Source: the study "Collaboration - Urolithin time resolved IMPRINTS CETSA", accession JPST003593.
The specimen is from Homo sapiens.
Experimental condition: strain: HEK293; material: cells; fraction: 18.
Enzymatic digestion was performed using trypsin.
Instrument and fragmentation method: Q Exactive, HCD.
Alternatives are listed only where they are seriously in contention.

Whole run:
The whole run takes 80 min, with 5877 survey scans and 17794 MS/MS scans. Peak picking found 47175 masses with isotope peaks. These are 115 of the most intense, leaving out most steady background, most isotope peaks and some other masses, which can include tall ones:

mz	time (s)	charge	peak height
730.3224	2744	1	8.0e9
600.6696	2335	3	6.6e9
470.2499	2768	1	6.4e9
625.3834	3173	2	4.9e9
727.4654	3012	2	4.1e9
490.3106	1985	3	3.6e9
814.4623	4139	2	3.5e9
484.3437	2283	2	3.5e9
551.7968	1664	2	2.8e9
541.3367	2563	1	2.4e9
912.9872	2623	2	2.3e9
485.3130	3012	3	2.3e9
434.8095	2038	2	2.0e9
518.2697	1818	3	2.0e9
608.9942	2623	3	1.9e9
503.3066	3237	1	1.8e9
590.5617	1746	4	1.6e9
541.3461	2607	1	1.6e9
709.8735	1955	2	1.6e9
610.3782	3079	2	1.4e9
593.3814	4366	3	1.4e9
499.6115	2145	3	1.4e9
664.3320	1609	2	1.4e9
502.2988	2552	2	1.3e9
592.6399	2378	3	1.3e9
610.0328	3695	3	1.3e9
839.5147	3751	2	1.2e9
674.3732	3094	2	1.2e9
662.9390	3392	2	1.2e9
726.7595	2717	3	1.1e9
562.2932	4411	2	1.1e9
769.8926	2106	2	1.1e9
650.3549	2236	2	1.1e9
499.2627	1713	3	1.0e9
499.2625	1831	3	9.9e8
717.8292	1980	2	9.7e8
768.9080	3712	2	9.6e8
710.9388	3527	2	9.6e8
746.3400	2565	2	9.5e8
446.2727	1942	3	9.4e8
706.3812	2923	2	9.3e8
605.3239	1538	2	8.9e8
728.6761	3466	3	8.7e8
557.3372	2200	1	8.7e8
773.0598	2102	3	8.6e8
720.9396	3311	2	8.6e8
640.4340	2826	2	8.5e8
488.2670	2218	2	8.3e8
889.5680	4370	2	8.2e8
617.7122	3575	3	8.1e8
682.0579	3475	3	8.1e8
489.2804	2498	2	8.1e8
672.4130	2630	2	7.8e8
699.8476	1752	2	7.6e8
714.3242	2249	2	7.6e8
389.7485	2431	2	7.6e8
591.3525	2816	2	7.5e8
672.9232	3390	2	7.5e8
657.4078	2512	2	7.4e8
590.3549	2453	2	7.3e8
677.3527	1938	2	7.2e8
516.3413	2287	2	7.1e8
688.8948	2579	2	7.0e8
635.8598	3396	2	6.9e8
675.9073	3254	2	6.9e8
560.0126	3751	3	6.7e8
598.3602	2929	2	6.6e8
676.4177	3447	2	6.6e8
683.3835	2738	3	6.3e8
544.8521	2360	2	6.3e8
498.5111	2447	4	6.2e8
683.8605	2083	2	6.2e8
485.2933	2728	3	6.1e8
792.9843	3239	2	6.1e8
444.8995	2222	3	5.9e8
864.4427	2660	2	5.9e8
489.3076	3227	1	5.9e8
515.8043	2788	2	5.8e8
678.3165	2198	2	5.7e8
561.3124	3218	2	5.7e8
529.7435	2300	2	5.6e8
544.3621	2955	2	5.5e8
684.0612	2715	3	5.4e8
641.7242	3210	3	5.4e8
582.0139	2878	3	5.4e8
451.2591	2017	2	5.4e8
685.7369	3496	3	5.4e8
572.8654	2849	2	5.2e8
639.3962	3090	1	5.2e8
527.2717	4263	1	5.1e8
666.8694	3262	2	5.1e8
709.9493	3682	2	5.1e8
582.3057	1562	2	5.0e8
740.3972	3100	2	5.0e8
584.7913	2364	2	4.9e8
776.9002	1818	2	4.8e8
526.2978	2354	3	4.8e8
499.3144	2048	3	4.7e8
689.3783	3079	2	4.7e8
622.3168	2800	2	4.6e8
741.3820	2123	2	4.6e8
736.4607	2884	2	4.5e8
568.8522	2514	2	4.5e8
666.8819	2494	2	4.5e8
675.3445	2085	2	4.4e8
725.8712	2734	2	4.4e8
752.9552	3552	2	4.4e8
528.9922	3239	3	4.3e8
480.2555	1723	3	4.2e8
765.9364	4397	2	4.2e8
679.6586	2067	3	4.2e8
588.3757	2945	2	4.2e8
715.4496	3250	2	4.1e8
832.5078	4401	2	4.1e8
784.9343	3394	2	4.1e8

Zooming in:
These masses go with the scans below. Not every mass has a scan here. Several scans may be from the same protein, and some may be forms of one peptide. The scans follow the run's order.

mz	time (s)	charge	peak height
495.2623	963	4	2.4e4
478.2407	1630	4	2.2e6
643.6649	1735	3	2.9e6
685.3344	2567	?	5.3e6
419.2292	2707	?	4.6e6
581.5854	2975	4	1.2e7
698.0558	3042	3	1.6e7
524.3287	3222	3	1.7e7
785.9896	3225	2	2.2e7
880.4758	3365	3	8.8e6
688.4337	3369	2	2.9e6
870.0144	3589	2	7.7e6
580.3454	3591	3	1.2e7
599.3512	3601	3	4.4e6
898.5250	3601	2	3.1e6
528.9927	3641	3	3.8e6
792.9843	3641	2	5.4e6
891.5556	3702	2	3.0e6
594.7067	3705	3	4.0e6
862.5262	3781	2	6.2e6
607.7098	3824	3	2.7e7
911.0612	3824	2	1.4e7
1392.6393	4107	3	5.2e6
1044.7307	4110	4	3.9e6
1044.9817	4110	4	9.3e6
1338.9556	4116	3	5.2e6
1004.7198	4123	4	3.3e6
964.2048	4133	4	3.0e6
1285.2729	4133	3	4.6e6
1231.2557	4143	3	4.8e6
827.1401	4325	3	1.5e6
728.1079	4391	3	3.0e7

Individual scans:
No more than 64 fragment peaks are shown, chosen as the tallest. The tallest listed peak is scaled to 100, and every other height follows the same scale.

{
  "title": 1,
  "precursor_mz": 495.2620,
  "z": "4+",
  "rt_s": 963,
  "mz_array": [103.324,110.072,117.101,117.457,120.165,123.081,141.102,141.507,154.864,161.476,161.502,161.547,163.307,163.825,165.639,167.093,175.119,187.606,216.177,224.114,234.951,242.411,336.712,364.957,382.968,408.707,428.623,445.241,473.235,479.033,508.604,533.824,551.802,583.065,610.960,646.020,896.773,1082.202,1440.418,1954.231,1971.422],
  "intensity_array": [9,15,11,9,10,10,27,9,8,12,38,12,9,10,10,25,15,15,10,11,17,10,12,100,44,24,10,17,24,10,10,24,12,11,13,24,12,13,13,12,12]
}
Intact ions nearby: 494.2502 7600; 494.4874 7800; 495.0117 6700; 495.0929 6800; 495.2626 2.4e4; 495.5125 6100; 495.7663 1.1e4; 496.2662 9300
What it could be: unidentified

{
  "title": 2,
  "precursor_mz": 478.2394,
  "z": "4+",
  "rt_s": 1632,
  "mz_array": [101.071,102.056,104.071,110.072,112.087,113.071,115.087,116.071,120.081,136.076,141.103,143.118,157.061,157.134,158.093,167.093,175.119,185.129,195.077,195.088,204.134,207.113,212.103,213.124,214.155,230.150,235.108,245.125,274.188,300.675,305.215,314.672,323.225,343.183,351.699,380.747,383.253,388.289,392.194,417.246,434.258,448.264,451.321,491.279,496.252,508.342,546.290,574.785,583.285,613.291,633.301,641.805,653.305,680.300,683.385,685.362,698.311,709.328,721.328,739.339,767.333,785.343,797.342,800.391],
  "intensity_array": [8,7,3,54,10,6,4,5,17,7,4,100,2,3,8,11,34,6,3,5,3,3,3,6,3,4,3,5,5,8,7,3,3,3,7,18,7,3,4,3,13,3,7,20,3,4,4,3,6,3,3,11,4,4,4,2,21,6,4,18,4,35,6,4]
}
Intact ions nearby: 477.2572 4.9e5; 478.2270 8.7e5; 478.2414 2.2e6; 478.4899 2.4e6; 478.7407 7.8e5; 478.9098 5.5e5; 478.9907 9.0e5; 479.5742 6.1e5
What it could be:
1. (+304.21)-EGHGSSSFDRELER - very high
Fragment ions: 110.072 immonium H, 175.119 y1, 491.279 b2, 120.081 immonium F, 434.258 b1, 641.805 y11 2+, 112.087 immonium R-NH3, 158.093 y1-NH3, 305.215 tag ion, 102.056 immonium E, 351.699 y5 2+, 546.290 y4, 800.391 y6-NH3, 314.672 b3 2+, 417.246 y3, 343.183 b4 2+, 613.291 y10 2+, 685.362 b4

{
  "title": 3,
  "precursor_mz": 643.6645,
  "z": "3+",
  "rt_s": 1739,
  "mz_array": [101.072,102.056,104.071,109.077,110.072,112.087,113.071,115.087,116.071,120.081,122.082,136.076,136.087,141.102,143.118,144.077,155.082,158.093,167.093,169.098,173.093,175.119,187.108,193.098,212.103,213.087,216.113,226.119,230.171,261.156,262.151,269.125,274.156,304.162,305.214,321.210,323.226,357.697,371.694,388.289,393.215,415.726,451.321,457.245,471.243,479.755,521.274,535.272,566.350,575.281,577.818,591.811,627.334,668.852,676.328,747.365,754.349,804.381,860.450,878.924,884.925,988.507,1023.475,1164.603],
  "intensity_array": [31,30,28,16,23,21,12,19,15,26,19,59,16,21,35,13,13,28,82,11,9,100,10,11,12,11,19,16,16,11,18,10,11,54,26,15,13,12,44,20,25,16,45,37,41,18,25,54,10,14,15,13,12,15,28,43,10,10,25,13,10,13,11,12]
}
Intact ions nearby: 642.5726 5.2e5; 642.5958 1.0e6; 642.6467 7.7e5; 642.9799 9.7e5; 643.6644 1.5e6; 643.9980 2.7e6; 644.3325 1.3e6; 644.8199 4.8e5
What it could be:
1. (+304.21)-QDH(+57.02)AQQLATAAEER - moderate
Fragment ions: 175.119 y1, 535.272 b6 2+, 304.162 y2, 371.694 b3 2+, 747.365 y7, 471.243 b5 2+, 101.072 immonium Q, 102.056 immonium E, 158.093 y1-NH3, 676.328 y6, 305.214 tag ion, 860.450 y8, 110.072 immonium H, 112.087 immonium R-NH3, 668.852 b9-H2O 2+, 575.281 y5, 591.811 b7 2+, 988.507 y9, 1164.603 b7-H2O, 627.334 b8 2+

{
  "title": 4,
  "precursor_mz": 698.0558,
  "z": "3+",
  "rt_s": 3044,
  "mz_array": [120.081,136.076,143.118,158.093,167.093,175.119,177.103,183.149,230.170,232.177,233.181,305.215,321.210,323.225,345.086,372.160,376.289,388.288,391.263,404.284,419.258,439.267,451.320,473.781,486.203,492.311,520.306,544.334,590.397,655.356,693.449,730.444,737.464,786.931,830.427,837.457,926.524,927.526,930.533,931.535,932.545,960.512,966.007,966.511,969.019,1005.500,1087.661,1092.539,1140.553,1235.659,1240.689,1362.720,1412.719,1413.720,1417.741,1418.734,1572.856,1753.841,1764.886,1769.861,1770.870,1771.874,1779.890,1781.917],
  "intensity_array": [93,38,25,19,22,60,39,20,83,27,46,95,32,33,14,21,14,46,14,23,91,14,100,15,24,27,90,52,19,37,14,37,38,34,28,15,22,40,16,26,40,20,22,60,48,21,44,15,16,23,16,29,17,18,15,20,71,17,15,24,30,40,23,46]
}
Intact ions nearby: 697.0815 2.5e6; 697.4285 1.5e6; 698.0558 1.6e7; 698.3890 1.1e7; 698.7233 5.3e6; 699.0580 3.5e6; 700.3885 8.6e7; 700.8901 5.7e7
What it could be:
1. (+304.21)-NTPLC(+57.02)DSFVFRK(+304.21) - very high
Fragment ions: 451.320 y1, 305.215 tag ion, 120.081 immonium F, 419.258 b1, 520.306 b2, 1572.856 y10, 544.334 y6 2+, 1087.661 y6, 737.464 y3-NH3, 730.444 b4, 786.931 y10 2+, 1362.720 y8, 492.311 a2, 486.203 int PLC(+57.02)D, 1005.500 b6, 590.397 y2-NH3, 837.457 y11 2+, 1092.539 b7, 391.263 a1

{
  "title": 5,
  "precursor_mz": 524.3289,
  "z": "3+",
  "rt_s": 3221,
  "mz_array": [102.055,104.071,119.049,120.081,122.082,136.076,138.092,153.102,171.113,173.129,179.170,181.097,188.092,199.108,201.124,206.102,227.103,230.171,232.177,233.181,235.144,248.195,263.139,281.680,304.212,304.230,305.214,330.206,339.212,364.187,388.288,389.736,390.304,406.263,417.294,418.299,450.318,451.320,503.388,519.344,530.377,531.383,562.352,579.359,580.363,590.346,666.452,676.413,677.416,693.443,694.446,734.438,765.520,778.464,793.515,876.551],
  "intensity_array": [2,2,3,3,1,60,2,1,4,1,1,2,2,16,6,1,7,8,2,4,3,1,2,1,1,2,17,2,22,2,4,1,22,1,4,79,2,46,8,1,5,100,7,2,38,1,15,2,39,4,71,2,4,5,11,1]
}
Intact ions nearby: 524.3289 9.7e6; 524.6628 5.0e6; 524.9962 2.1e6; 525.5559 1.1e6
What it could be:
1. (+304.21)-LIYVTPEK(+304.21) - high
2. (+304.21)-LLYVTPEK(+304.21) - very low
Fragment ions, assuming the first: 531.383 b2, 418.299 b1, 694.446 b3, 136.076 immonium Y, 451.320 y1, 677.416 y3, 580.363 y2, 339.212 y3 2+, 390.304 a1, 305.214 tag ion, 199.108 int TP, 666.452 a3, 793.515 b4, 503.388 a2, 562.352 y2-H2O, 227.103 int PE, 201.124 int VT, 778.464 y4, 765.520 a4, 171.113 int TP-CO, 235.144 int YV-CO, 330.206 y3-H2O 2+, 181.097 int TP-H2O, 364.187 int YVT, 102.055 immonium E, 263.139 int YV, 173.129 int VT-CO, 281.680 y2-H2O 2+, 389.736 y4 2+, 876.551 b5-H2O

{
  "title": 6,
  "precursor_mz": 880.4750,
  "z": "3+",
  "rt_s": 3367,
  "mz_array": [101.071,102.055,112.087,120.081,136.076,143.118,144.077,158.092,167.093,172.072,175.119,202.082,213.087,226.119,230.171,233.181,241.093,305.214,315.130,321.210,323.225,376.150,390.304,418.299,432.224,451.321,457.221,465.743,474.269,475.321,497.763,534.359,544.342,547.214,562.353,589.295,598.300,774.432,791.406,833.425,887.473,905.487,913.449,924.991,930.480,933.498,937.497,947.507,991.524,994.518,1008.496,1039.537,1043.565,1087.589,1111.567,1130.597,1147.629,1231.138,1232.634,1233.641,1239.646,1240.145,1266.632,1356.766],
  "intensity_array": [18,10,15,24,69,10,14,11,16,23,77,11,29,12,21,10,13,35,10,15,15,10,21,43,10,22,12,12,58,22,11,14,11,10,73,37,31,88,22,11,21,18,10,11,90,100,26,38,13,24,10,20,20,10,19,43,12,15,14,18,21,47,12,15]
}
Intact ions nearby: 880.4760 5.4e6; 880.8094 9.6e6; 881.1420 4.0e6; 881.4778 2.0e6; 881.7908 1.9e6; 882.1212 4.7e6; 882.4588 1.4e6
What it could be:
1. (+304.21)-LGSPDYGNSALLSLPGYRPTTR - very high
Fragment ions: 933.498 y17 2+, 930.480 y8-NH3, 774.432 b5, 175.119 y1, 562.353 b3, 136.076 immonium Y, 474.269 y4, 1130.597 y10-NH3, 418.299 b1, 947.507 y8, 305.214 tag ion, 213.087 int PD, 937.497 b6, 994.518 b7, 172.072 int GN, 475.321 b2, 390.304 a1, 1039.537 y19 2+, 1043.565 y9-NH3, 1111.567 y21 2+, 1356.766 y12-NH3, 112.087 immonium R-NH3, 144.077 int GN-CO, 534.359 a3, 465.743 y8-NH3 2+, 1266.632 b10, 1147.629 y10, 202.082 int NS, 544.342 b3-H2O, 833.425 y7-NH3, 158.092 y1-NH3, 924.991 y17-NH3 2+, 547.214 int PDYGN, 376.150 int PDY

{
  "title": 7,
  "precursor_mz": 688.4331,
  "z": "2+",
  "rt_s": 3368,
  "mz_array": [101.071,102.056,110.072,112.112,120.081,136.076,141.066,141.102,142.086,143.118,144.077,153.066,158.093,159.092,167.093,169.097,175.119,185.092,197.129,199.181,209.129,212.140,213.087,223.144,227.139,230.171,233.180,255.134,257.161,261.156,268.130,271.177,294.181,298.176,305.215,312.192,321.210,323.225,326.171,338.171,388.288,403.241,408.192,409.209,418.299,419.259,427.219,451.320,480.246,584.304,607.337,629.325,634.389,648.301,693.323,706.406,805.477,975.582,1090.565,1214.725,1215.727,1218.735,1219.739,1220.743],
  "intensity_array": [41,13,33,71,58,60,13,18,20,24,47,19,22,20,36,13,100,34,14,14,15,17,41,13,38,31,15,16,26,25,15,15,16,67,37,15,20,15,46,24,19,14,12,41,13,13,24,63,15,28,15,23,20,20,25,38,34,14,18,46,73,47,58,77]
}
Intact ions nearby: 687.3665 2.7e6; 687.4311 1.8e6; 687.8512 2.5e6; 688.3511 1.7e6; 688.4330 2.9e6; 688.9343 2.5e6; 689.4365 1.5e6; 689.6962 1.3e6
What it could be:
1. (+304.21)-NTSVVVALLR - high
Fragment ions: 175.119 y1, 706.406 b4, 305.215 tag ion, 805.477 b5, 158.093 y1-NH3, 607.337 b3, 271.177 y2-NH3, 975.582 b7, 419.259 b1

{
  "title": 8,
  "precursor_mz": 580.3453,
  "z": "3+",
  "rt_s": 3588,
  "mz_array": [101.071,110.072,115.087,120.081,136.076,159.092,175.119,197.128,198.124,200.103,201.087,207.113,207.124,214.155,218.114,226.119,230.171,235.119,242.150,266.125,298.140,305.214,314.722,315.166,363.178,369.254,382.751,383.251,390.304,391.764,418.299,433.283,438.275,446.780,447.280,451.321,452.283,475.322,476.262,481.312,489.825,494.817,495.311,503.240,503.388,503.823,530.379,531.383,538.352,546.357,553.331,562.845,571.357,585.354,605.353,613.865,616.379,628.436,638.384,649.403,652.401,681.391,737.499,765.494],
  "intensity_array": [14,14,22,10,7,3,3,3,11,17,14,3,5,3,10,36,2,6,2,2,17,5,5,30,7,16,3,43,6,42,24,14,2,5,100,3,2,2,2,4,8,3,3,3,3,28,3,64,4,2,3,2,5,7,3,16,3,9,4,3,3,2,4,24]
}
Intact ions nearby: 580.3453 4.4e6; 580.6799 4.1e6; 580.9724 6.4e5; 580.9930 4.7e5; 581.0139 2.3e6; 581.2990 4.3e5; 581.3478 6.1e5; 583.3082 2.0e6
What it could be:
1. (+304.21)-LLPHQLYGVVPQA - very high
Fragment ions: 447.280 b5 2+, 531.383 b2, 383.251 b4 2+, 226.119 int PQ, 315.166 y3, 503.823 b6 2+, 765.494 b4, 418.299 b1, 298.140 y3-NH3, 200.103 y2-H2O, 613.865 b8 2+, 201.087 y2-NH3, 101.071 immonium Q, 110.072 immonium H, 198.124 int PQ-CO, 218.114 y2, 628.436 b3, 363.178 int PHQ, 585.354 b7 2+, 136.076 immonium Y, 235.119 int PH, 390.304 a1, 207.124 int PH-CO, 305.214 tag ion, 737.499 a4, 495.311 b6-NH3 2+, 214.155 int QL-CO, 197.128 int VP, 605.353 b8-NH3 2+, 503.388 a2, 494.817 b6-H2O 2+, 476.262 int LPHQ, 266.125 int HQ, 438.275 b5-H2O 2+, 242.150 int QL

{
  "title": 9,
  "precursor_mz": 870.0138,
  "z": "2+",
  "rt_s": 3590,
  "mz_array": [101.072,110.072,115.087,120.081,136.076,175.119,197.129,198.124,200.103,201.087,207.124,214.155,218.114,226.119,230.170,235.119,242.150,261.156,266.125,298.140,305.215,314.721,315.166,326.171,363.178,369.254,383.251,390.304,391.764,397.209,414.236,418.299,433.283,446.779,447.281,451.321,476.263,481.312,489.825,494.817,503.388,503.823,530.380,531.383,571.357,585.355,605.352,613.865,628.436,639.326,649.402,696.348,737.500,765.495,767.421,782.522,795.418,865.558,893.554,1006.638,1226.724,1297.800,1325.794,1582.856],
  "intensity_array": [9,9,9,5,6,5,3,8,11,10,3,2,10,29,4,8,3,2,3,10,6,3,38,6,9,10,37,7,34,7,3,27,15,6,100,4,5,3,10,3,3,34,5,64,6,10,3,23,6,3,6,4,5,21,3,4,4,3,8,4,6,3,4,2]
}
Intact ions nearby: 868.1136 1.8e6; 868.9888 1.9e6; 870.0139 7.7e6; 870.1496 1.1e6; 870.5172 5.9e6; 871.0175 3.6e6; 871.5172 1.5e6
The same neutral mass as scan 8, at another charge and at about the same time. The peaks in common include scan 8's b2, b3, b4, b6 2+, b7 2+, b8 2+, y2 and y3.
What it could be:
1. (+304.21)-LLPHQLYGVVPQA - very high
Fragment ions: 531.383 b2, 315.166 y3, 503.823 b6 2+, 226.119 int PQ, 418.299 b1, 613.865 b8 2+, 765.495 b4, 200.103 y2-H2O, 298.140 y3-NH3, 585.355 b7 2+, 201.087 y2-NH3, 218.114 y2, 110.072 immonium H, 101.072 immonium Q, 363.178 int PHQ, 235.119 int PH, 893.554 b5, 198.124 int PQ-CO, 397.209 y4-NH3, 390.304 a1, 136.076 immonium Y, 305.215 tag ion, 628.436 b3, 1226.724 b8, 737.500 a4, 476.263 int LPHQ, 1006.638 b6, 1325.794 b9, 696.348 int PHQLYG, 207.124 int PH-CO, 494.817 b6-H2O 2+, 503.388 a2, 605.352 b8-NH3 2+, 1297.800 a9, 414.236 y4, 242.150 int QL, 865.558 a5, 266.125 int HQ, 197.129 int VP, 639.326 int PHQLY, 214.155 int QL-CO

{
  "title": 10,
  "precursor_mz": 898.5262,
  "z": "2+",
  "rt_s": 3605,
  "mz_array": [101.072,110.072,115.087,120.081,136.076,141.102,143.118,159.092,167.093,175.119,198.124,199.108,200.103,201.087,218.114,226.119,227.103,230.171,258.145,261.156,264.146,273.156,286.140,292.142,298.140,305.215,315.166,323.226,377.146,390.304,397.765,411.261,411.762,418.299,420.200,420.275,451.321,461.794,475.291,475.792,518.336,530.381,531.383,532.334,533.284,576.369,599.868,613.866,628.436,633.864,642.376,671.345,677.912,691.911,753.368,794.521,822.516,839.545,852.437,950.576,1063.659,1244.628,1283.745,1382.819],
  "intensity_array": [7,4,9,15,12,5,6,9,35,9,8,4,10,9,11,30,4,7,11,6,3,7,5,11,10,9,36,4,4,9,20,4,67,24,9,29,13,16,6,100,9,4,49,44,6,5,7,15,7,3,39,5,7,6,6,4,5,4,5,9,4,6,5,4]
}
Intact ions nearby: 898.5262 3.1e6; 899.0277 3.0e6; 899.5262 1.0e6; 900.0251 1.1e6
Relative to scan 8, the neutral mass is about 57.02 Da heavier. Shared peaks include that scan's b1, b2, b3, y2 and y3. Moved by the same mass, divided by the ion's charge: scan 8's b4 to 822.516, b6 2+ to 532.334, b7 2+ to 613.866, b8 2+ to 642.376.
What it could be:
1. (+304.21)-LLPH(+57.02)QLYGVVPQA - high
Fragment ions: 531.383 b2, 532.334 b6 2+, 642.376 b8 2+, 315.166 y3, 418.299 b1, 613.866 b7 2+, 136.076 immonium Y, 218.114 y2, 200.103 y2-H2O, 298.140 y3-NH3, 305.215 tag ion, 420.200 int PH(+57.02)Q, 201.087 y2-NH3, 950.576 b5, 390.304 a1, 101.072 immonium Q, 628.436 b3, 533.284 int LPH(+57.02)Q, 753.368 int PH(+57.02)QLYG, 691.911 b9 2+, 822.516 b4, 1283.745 b8, 794.521 a4, 110.072 immonium H, 1063.659 b6, 1382.819 b9, 633.864 b8-NH3 2+

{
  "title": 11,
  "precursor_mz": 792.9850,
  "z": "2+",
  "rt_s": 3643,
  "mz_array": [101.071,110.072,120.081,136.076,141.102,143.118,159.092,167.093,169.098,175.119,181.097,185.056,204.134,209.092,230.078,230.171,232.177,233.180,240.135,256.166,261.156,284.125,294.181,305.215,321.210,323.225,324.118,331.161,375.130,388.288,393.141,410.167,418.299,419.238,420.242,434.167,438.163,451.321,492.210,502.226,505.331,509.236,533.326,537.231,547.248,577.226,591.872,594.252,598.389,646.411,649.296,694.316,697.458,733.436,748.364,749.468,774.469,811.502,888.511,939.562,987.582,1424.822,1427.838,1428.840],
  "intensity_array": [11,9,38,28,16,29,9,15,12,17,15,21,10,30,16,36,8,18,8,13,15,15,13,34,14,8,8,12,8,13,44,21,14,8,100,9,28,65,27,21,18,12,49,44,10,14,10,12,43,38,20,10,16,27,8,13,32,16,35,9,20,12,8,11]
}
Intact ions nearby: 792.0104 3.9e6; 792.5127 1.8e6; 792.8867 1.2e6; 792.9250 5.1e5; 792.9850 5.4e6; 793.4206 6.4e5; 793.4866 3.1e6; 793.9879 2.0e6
What it could be:
1. (+304.21)-DILQNVFK(+304.21) - very high
Fragment ions: 420.242 b1, 451.321 y1, 533.326 b2, 598.389 y2, 120.081 immonium F, 646.411 b3, 888.511 b5, 305.215 tag ion, 774.469 b4, 987.582 b6, 505.331 a2, 811.502 y4, 697.458 y3, 101.071 immonium Q, 939.562 y5

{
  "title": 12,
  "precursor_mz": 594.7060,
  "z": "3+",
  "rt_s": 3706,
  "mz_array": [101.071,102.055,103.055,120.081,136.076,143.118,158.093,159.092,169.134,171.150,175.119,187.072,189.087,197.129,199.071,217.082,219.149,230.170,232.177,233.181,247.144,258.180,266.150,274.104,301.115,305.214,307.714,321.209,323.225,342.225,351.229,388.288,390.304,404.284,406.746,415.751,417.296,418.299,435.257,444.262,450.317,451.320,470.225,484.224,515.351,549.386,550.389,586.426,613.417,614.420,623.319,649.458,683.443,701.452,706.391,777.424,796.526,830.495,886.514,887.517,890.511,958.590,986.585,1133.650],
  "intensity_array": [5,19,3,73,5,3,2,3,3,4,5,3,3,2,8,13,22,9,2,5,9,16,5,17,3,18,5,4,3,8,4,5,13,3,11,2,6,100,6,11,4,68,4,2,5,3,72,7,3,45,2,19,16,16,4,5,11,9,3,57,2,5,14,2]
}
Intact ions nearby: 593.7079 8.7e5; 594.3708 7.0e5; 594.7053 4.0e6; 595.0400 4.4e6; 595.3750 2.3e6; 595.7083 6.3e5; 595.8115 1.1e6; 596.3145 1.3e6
What it could be:
1. (+304.21)-LPVSEGVFVVK(+304.21) - very high
Fragment ions: 418.299 b1, 120.081 immonium F, 550.389 y2, 451.320 y1, 887.517 b6, 614.420 b3, 219.149 int VF-CO, 649.458 y3, 102.055 immonium E, 305.214 tag ion, 274.104 int SEG, 701.452 b4, 683.443 b4-H2O, 986.585 b7, 217.082 int SE, 390.304 a1, 796.526 y4, 830.495 b5, 247.144 int VF, 199.071 int SE-H2O, 586.426 a3, 958.590 a7, 515.351 b2, 470.225 int PVSEG, 187.072 int EG, 169.134 int PV-CO, 189.087 int SE-CO, 197.129 int PV, 1133.650 b8

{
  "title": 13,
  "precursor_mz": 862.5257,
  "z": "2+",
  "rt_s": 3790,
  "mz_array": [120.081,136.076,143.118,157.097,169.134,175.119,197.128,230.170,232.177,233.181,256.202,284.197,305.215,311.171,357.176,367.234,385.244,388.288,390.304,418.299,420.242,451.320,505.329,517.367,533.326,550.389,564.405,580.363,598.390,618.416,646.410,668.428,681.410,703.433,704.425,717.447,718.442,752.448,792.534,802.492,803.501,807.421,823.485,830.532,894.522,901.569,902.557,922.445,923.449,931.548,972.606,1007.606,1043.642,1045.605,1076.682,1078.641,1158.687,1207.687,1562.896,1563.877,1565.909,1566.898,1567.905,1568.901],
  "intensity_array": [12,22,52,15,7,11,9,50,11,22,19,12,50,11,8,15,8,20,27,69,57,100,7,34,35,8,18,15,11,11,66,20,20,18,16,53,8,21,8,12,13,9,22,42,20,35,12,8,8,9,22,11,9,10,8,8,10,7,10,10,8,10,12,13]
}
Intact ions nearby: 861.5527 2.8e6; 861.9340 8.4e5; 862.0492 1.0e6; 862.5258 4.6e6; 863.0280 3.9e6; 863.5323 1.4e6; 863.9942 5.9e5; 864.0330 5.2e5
What it could be:
1. (+304.21)-LVEALAAATEK(+304.21) - very high
Fragment ions: 451.320 y1, 418.299 b1, 646.410 b3, 717.447 b4, 305.215 tag ion, 830.532 b5, 901.569 b6, 517.367 b2, 390.304 a1, 972.606 b7, 823.485 y5, 752.448 y4, 894.522 y6, 681.410 y3, 580.363 y2, 618.416 a3, 1007.606 y7, 1043.642 b8, 1078.641 y8, 1207.687 y9

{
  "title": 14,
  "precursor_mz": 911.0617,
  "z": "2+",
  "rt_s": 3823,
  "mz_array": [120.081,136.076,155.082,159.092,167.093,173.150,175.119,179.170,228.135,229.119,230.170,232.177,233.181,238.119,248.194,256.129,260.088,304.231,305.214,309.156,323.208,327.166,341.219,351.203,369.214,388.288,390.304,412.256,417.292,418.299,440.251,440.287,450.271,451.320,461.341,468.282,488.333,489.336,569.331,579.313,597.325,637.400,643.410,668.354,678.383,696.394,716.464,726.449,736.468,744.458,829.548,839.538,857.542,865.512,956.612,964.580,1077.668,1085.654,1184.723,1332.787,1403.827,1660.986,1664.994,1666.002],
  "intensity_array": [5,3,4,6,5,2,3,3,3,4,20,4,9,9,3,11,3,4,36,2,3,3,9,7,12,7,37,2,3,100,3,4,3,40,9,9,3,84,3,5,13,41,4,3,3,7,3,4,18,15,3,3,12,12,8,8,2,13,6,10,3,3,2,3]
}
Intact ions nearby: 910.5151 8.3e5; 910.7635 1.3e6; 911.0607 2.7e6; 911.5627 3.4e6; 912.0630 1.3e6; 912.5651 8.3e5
What it could be:
1. (+304.21)-LAPGTIVEVWK(+304.21) - very high
Fragment ions: 418.299 b1, 489.336 b2, 637.400 y2, 451.320 y1, 390.304 a1, 305.214 tag ion, 736.468 y3, 744.458 b5, 597.325 int PGTIVE, 1085.654 b8, 369.214 int PGTI, 857.542 b6, 865.512 y4, 256.129 int PGT, 1332.787 y9, 461.341 a2, 468.282 int PGTIV, 238.119 int PGT-H2O, 964.580 y5, 956.612 b7, 159.092 immonium W, 1184.723 b9, 155.082 int PG, 643.410 b4, 726.449 b5-H2O, 229.119 int VE, 716.464 a5, 327.166 int APGT, 829.548 a6, 1403.827 y10, 839.538 b6-H2O, 1077.668 y6

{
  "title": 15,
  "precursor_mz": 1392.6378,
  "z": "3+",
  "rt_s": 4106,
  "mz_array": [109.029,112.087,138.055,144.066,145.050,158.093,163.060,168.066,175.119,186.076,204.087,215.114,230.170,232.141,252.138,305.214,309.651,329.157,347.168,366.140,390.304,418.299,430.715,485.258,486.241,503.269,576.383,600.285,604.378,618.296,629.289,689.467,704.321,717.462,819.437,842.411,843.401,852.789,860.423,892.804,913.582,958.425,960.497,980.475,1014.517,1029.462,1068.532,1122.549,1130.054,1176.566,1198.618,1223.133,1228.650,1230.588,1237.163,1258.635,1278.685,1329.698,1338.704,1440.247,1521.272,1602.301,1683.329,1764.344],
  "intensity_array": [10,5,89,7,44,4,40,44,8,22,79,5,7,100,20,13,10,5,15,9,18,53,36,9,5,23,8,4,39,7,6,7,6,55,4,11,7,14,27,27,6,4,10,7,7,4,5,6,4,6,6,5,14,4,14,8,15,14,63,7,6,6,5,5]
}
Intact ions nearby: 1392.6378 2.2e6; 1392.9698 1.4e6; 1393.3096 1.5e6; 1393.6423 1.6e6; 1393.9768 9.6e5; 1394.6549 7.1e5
What it could be:
1. (+304.21)-LWLPVN(+1702.58)LTWADLEDRDGR - high
Fragment ions: 232.141 y2, 138.055 HexNAc fragment, 204.087 HexNAc, 1338.704 Y1 2+, 717.462 b3, 418.299 b1, 168.066 HexNAc-2H2O, 604.378 b2, 430.715 y7 2+, 860.423 y7, 892.804 Y1 3+, 503.269 y4, 186.076 HexNAc-H2O, 252.138 y4 2+, 390.304 a1, 347.168 y3, 1237.163 Y0 2+, 305.214 tag ion, 842.411 y7-H2O, 309.651 y5 2+, 960.497 Y2 3+, 366.140 HexHexNAc, 485.258 y4-H2O, 175.119 y1, 576.383 a2, 1014.517 Y3 3+, 144.066 HexNAc fragment, 843.401 y7-NH3, 689.467 a3, 1440.247 Y2 2+, 618.296 y5, 1521.272 Y3 2+, 913.582 b5, 1122.549 Y5 3+, 1602.301 Y4 2+, 1068.532 Y4 3+, 329.157 y3-H2O, 215.114 y2-NH3, 112.087 immonium R-NH3, 1683.329 Y5 2+, 486.241 y4-NH3, 1029.462 y9-NH3, 600.285 y5-H2O, 158.093 y1-NH3, 958.425 y8-NH3

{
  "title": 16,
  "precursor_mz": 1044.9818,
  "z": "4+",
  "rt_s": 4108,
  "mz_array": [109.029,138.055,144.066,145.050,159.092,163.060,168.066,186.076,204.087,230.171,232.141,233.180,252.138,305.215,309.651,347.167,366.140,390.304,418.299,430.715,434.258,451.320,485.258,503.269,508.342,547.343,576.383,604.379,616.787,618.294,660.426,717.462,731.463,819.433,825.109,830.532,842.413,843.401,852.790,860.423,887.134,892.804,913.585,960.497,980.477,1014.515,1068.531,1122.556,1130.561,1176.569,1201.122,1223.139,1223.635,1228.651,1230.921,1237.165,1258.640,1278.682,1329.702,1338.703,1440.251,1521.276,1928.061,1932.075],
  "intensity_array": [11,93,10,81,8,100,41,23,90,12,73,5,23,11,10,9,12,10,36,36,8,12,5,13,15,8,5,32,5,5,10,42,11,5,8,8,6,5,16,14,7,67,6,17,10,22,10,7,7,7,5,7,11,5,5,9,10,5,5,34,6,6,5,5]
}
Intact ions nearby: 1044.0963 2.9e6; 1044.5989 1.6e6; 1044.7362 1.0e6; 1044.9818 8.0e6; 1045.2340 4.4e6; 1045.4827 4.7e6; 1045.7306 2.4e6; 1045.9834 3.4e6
What it could be:
1. (+304.21)-LWLPVN(+1702.58)LTWADLEDRDGR via the M+1 peak - high
Fragment ions: 138.055 HexNAc fragment, 204.087 HexNAc, 232.141 y2, 892.804 Y1 3+, 717.462 b3, 168.066 HexNAc-2H2O, 418.299 b1, 430.715 y7 2+, 1338.703 Y1 2+, 604.379 b2, 252.138 y4 2+, 186.076 HexNAc-H2O, 1014.515 Y3 3+, 960.497 Y2 3+, 860.423 y7, 503.269 y4, 366.140 HexHexNAc, 305.215 tag ion, 309.651 y5 2+, 390.304 a1, 144.066 HexNAc fragment, 1068.531 Y4 3+, 347.167 y3, 1237.165 Y0 2+, 825.109 Y0 3+, 159.092 immonium W, 1122.556 Y5 3+, 913.585 b5, 1521.276 Y3 2+, 842.413 y7-H2O, 1440.251 Y2 2+, 616.787 y10 2+, 843.401 y7-NH3, 576.383 a2, 618.294 y5, 485.258 y4-H2O

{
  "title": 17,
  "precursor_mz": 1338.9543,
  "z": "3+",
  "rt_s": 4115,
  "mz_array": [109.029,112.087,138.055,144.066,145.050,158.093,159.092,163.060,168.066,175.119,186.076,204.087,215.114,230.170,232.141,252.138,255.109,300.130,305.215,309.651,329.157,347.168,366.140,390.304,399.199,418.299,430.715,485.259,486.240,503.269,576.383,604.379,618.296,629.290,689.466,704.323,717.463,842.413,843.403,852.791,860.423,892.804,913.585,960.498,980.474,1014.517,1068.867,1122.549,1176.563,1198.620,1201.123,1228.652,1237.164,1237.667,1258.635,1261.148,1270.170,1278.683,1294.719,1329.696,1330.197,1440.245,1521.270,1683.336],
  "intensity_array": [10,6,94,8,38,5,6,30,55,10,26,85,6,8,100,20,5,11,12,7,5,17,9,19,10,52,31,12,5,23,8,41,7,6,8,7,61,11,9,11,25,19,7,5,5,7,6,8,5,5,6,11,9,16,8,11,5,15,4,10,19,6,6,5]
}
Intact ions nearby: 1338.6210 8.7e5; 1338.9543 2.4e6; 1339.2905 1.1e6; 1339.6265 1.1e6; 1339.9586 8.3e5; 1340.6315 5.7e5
What it could be:
1. (+304.21)-LWLPVN(+1540.53)LTWADLEDRDGR via the M+1 peak - high
Fragment ions: 232.141 y2, 138.055 HexNAc fragment, 204.087 HexNAc, 717.463 b3, 168.066 HexNAc-2H2O, 418.299 b1, 604.379 b2, 430.715 y7 2+, 186.076 HexNAc-H2O, 860.423 y7, 503.269 y4, 252.138 y4 2+, 892.804 Y1 3+, 390.304 a1, 347.168 y3, 1237.667 Y0 2+ isotope, 485.259 y4-H2O, 305.215 tag ion, 842.413 y7-H2O, 175.119 y1, 843.403 y7-NH3, 1237.164 Y0 2+, 366.140 HexHexNAc, 144.066 HexNAc fragment, 1122.549 Y5 3+, 576.383 a2, 689.466 a3, 309.651 y5 2+, 618.296 y5, 913.585 b5, 1014.517 Y3 3+, 1440.245 Y2 2+, 159.092 immonium W, 1521.270 Y3 2+, 112.087 immonium R-NH3, 215.114 y2-NH3, 158.093 y1-NH3, 960.498 Y2 3+, 1683.336 Y5 2+, 486.240 y4-NH3, 329.157 y3-H2O

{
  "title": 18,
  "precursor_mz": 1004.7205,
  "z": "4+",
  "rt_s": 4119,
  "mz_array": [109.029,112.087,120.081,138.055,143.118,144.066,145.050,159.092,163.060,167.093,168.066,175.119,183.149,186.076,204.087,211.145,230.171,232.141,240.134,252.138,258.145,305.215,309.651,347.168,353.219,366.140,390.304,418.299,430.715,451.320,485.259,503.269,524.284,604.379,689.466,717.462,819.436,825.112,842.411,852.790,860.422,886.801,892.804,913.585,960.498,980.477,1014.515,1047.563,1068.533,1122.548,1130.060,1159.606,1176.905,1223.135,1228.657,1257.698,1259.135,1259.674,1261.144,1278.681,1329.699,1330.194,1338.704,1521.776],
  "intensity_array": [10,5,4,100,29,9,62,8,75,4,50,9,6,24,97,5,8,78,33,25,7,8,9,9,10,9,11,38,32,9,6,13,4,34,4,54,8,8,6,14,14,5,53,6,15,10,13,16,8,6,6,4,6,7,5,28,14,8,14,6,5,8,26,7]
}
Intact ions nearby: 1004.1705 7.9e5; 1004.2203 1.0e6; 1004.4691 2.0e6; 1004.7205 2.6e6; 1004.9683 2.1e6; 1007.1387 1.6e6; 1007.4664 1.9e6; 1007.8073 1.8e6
What it could be:
1. (+304.21)-LWLPVN(+1540.53)LTWADLEDRDGR via the M+2 peak - high
Fragment ions: 138.055 HexNAc fragment, 204.087 HexNAc, 232.141 y2, 717.462 b3, 892.804 Y1 3+, 168.066 HexNAc-2H2O, 418.299 b1, 604.379 b2, 430.715 y7 2+, 1338.704 Y1 2+, 252.138 y4 2+, 186.076 HexNAc-H2O, 960.498 Y2 3+, 860.422 y7, 1014.515 Y3 3+, 503.269 y4, 390.304 a1, 144.066 HexNAc fragment, 366.140 HexHexNAc, 309.651 y5 2+, 175.119 y1, 347.168 y3, 1068.533 Y4 3+, 159.092 immonium W, 825.112 Y0 3+, 305.215 tag ion, 1122.548 Y5 3+, 913.585 b5, 183.149 int LP-CO, 842.411 y7-H2O, 485.259 y4-H2O, 112.087 immonium R-NH3, 211.145 int LP, 689.466 a3

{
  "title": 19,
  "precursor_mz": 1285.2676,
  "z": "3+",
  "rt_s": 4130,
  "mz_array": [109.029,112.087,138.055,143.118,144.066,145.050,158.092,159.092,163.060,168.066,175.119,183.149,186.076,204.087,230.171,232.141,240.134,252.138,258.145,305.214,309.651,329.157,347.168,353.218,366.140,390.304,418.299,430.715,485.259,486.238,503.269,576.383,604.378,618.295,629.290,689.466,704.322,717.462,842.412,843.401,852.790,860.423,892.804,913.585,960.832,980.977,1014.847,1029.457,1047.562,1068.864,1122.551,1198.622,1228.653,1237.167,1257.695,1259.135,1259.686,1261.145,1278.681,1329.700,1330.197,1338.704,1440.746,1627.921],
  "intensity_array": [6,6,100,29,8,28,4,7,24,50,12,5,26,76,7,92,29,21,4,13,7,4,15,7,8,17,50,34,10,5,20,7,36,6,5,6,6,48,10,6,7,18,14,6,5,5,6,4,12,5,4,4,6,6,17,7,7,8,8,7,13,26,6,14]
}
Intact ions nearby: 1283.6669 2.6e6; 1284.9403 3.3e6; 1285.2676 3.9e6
What it could be:
1. (+304.21)-LWLPVN(+1378.48)LTWADLEDRDGR via the M+2 peak - high
Fragment ions: 138.055 HexNAc fragment, 232.141 y2, 204.087 HexNAc, 168.066 HexNAc-2H2O, 418.299 b1, 717.462 b3, 604.378 b2, 430.715 y7 2+, 1338.704 Y1 2+, 186.076 HexNAc-H2O, 252.138 y4 2+, 503.269 y4, 860.423 y7, 390.304 a1, 347.168 y3, 892.804 Y1 3+, 305.214 tag ion, 175.119 y1, 485.259 y4-H2O, 842.412 y7-H2O, 366.140 HexHexNAc, 144.066 HexNAc fragment, 576.383 a2, 309.651 y5 2+, 159.092 immonium W, 1237.167 Y0 2+, 689.466 a3, 843.401 y7-NH3, 618.295 y5, 112.087 immonium R-NH3, 913.585 b5, 486.238 y4-NH3, 158.092 y1-NH3, 1029.457 y9-NH3, 329.157 y3-H2O, 1122.551 Y5 3+

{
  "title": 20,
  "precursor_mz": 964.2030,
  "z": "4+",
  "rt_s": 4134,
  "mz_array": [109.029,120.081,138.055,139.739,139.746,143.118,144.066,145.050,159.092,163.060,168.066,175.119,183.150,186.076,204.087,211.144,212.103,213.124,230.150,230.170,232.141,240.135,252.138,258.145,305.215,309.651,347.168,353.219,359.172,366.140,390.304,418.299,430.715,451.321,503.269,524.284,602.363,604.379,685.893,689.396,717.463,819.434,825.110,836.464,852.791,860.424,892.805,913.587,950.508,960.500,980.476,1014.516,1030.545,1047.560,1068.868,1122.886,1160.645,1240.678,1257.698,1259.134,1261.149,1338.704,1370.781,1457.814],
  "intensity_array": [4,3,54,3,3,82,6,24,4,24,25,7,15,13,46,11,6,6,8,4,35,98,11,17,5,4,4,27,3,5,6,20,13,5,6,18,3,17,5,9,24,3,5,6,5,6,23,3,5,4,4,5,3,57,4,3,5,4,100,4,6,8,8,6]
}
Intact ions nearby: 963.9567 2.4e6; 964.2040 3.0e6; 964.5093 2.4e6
What it could be:
1. (+304.21)-LWLPVN(+1378.48)LTWADLEDRDGR via the M+2 peak - high
Fragment ions: 138.055 HexNAc fragment, 204.087 HexNAc, 232.141 y2, 168.066 HexNAc-2H2O, 717.463 b3, 892.805 Y1 3+, 418.299 b1, 604.379 b2, 430.715 y7 2+, 186.076 HexNAc-H2O, 252.138 y4 2+, 1338.704 Y1 2+, 175.119 y1, 860.424 y7, 503.269 y4, 144.066 HexNAc fragment, 390.304 a1, 366.140 HexHexNAc, 305.215 tag ion, 825.110 Y0 3+, 1014.516 Y3 3+, 309.651 y5 2+, 960.500 Y2 3+, 159.092 immonium W, 347.168 y3, 913.587 b5, 359.172 int TWA

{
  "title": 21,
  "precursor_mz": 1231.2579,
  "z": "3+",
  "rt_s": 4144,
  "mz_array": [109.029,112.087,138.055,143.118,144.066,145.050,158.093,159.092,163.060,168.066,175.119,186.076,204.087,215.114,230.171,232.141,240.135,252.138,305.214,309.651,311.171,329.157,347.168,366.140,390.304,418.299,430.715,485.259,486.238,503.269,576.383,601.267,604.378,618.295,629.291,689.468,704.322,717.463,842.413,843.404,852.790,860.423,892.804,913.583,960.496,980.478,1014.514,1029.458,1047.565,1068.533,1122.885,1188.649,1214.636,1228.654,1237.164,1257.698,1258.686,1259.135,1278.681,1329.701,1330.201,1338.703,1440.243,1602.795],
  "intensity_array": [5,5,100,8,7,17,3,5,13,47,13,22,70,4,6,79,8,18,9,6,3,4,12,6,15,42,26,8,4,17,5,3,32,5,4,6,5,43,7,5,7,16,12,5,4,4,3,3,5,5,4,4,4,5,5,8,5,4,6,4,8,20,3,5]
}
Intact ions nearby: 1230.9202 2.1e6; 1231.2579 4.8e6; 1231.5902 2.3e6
What it could be:
1. (+304.21)-LWLPVN(+1216.42)LTWADLEDRDGR via the M+2 peak - high
Fragment ions: 138.055 HexNAc fragment, 232.141 y2, 204.087 HexNAc, 168.066 HexNAc-2H2O, 717.463 b3, 418.299 b1, 604.378 b2, 430.715 y7 2+, 186.076 HexNAc-H2O, 1338.703 Y1 2+, 252.138 y4 2+, 503.269 y4, 860.423 y7, 390.304 a1, 175.119 y1, 347.168 y3, 892.804 Y1 3+, 305.214 tag ion, 485.259 y4-H2O, 842.413 y7-H2O, 144.066 HexNAc fragment, 309.651 y5 2+, 366.140 HexHexNAc, 689.468 a3, 576.383 a2, 1237.164 Y0 2+, 913.583 b5, 843.404 y7-NH3, 1068.533 Y4 3+, 159.092 immonium W, 618.295 y5, 112.087 immonium R-NH3, 960.496 Y2 3+, 329.157 y3-H2O, 486.238 y4-NH3, 215.114 y2-NH3, 1440.243 Y2 2+, 311.171 int PVN, 1014.514 Y3 3+, 158.093 y1-NH3, 1029.458 y9-NH3, 601.267 y5-NH3

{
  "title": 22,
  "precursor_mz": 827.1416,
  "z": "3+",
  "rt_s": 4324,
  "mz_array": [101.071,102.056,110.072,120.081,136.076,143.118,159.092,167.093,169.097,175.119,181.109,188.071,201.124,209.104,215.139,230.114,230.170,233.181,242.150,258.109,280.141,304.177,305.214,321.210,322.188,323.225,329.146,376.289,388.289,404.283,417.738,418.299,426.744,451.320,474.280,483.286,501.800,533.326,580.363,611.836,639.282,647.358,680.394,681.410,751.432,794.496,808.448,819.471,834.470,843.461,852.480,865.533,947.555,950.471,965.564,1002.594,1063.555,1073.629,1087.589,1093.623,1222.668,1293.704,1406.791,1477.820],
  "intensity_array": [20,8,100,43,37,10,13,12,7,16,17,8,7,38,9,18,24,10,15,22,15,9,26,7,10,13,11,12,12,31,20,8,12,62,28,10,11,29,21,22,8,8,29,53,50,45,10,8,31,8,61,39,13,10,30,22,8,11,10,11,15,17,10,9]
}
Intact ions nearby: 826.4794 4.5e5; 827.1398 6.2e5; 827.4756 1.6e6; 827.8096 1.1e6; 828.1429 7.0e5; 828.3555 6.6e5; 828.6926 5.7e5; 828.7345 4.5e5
What it could be:
1. (+304.21)-VEFATLQEALAHALTEK(+304.21) - very high
Fragment ions: 110.072 immonium H, 451.320 y1, 852.480 b5, 681.410 y3, 751.432 b4, 794.496 y4, 120.081 immonium F, 865.533 y5, 209.104 int AH, 834.470 b5-H2O, 404.283 b1, 965.564 b6, 533.326 b2, 680.394 b3, 305.214 tag ion, 258.109 int QE, 1002.594 y6, 580.363 y2, 101.071 immonium Q, 230.114 int QE-CO, 181.109 int AH-CO, 1293.704 b9, 242.150 int LQ, 1222.668 b8, 280.141 int AHA, 947.555 b6-H2O, 376.289 a1, 1073.629 y7, 329.146 int QEA, 501.800 y6 2+, 1093.623 b7, 322.188 int LAH, 1406.791 b10, 215.139 int TL, 1477.820 b11, 102.056 immonium E, 843.461 b13 2+

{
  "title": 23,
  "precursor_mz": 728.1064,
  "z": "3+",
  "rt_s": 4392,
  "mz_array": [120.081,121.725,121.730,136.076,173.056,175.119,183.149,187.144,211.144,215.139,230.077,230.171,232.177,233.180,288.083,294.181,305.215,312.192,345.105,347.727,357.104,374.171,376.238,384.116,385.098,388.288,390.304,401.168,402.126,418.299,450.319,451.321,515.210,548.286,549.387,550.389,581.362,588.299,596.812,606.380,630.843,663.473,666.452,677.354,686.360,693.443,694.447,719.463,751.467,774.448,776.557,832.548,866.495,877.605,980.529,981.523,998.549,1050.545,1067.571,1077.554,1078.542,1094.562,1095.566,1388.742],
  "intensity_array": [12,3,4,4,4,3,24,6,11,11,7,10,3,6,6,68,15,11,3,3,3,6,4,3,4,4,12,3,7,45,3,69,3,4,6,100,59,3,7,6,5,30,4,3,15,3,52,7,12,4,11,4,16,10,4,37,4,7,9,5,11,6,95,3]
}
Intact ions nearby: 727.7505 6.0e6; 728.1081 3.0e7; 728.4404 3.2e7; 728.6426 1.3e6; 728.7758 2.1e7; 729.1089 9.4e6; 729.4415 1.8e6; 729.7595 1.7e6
What it could be:
1. (+304.21)-IYIGDDNPLTLIVK(+304.21) - very high
Fragment ions: 550.389 y2, 1095.566 b7, 451.321 y1, 294.181 int PLT-H2O, 581.362 b2, 694.447 b3, 418.299 b1, 981.523 b6, 663.473 y3, 183.149 int PL-CO, 866.495 b5, 305.215 tag ion, 390.304 a1, 751.467 b4, 312.192 int PLT, 776.557 y4, 211.144 int PL, 215.139 int LT, 1078.542 b7-NH3, 877.605 y5, 1067.571 a7, 230.077 int DN, 402.126 int GDDN, 288.083 int GDD, 187.144 int LT-CO, 1077.554 b7-H2O, 136.076 immonium Y, 666.452 a3, 173.056 int GD, 401.168 int IGDD, 1388.742 b10-H2O, 345.105 int DDN
Probably co-isolated: (+304.21)-LTSIIFAEDITTGQVLR (3+), giving 175.119 y1, 606.380 b3, 719.463 b4, 774.448 y7, 832.548 b5

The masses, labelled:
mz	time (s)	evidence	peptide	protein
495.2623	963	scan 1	not assigned	-
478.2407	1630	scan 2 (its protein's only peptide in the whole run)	(+304.21)-EGHGSSSFDRELER	PRPF38B (rests on one peptide)
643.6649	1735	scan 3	(+304.21)-QDH(+57.02)AQQLATAAEER (uncertain)	NUMA1, if the peptide is right
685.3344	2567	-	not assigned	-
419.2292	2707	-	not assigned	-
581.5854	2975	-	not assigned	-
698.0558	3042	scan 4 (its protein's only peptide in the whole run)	(+304.21)-NTPLC(+57.02)DSFVFRK(+304.21)	ACSL3 (rests on one peptide)
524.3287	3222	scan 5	(+304.21)-LIYVTPEK(+304.21)	RECQL (or a close relative)
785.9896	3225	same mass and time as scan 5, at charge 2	(+304.21)-LIYVTPEK(+304.21)	RECQL (or a close relative)
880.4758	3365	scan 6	(+304.21)-LGSPDYGNSALLSLPGYRPTTR	NUMA1
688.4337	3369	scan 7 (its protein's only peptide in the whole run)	(+304.21)-NTSVVVALLR	TANC1 (rests on one peptide)
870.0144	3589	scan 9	(+304.21)-LLPHQLYGVVPQA	XRCC1
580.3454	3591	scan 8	(+304.21)-LLPHQLYGVVPQA	XRCC1
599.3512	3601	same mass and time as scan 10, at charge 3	(+304.21)-LLPH(+57.02)QLYGVVPQA	XRCC1
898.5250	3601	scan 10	(+304.21)-LLPH(+57.02)QLYGVVPQA	XRCC1
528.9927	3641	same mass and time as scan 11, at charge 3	(+304.21)-DILQNVFK(+304.21)	RECQL
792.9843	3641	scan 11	(+304.21)-DILQNVFK(+304.21)	RECQL
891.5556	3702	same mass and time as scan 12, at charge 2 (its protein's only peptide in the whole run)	(+304.21)-LPVSEGVFVVK(+304.21)	MAN2B1 (rests on one peptide)
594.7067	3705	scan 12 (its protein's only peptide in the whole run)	(+304.21)-LPVSEGVFVVK(+304.21)	MAN2B1 (rests on one peptide)
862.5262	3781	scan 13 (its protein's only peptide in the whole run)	(+304.21)-LVEALAAATEK(+304.21)	NUDT16L1 (rests on one peptide)
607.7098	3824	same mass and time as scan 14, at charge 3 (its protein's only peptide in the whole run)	(+304.21)-LAPGTIVEVWK(+304.21)	HEXB (rests on one peptide)
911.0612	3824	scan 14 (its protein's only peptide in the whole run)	(+304.21)-LAPGTIVEVWK(+304.21)	HEXB (rests on one peptide)
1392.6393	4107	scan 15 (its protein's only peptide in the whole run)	(+304.21)-LWLPVN(+1702.58)LTWADLEDRDGR	CERS2 (rests on one peptide)
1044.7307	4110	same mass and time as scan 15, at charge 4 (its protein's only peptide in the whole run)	(+304.21)-LWLPVN(+1702.58)LTWADLEDRDGR	CERS2 (rests on one peptide)
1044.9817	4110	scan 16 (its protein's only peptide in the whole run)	(+304.21)-LWLPVN(+1702.58)LTWADLEDRDGR via the M+1 peak	CERS2 (rests on one peptide)
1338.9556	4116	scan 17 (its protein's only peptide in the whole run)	(+304.21)-LWLPVN(+1540.53)LTWADLEDRDGR via the M+1 peak	CERS2 (rests on one peptide)
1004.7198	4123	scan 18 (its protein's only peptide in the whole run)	(+304.21)-LWLPVN(+1540.53)LTWADLEDRDGR via the M+2 peak	CERS2 (rests on one peptide)
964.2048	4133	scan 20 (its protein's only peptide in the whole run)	(+304.21)-LWLPVN(+1378.48)LTWADLEDRDGR via the M+2 peak	CERS2 (rests on one peptide)
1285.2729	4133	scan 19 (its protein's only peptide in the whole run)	(+304.21)-LWLPVN(+1378.48)LTWADLEDRDGR via the M+2 peak	CERS2 (rests on one peptide)
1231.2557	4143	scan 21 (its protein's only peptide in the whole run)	(+304.21)-LWLPVN(+1216.42)LTWADLEDRDGR via the M+2 peak	CERS2 (rests on one peptide)
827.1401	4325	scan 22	(+304.21)-VEFATLQEALAHALTEK(+304.21)	NUMA1
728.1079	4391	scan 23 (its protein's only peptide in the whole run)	(+304.21)-IYIGDDNPLTLIVK(+304.21)	ITGAV (rests on one peptide)

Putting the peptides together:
- Scans 5 and 11: 2 peptides of ATP-dependent DNA helicase Q1 (RECQL, P46063). These scans cover residues 81-88 and 186-193 of its 649 residues. 1 of the peptides could also come from a close relative.
- Scans 6 and 22: 2 peptides of Nuclear mitotic apparatus protein 1 (NUMA1, Q14980). These scans cover residues 1043-1059 and 1860-1881 of its 2115 residues. Scan 3 may belong here too.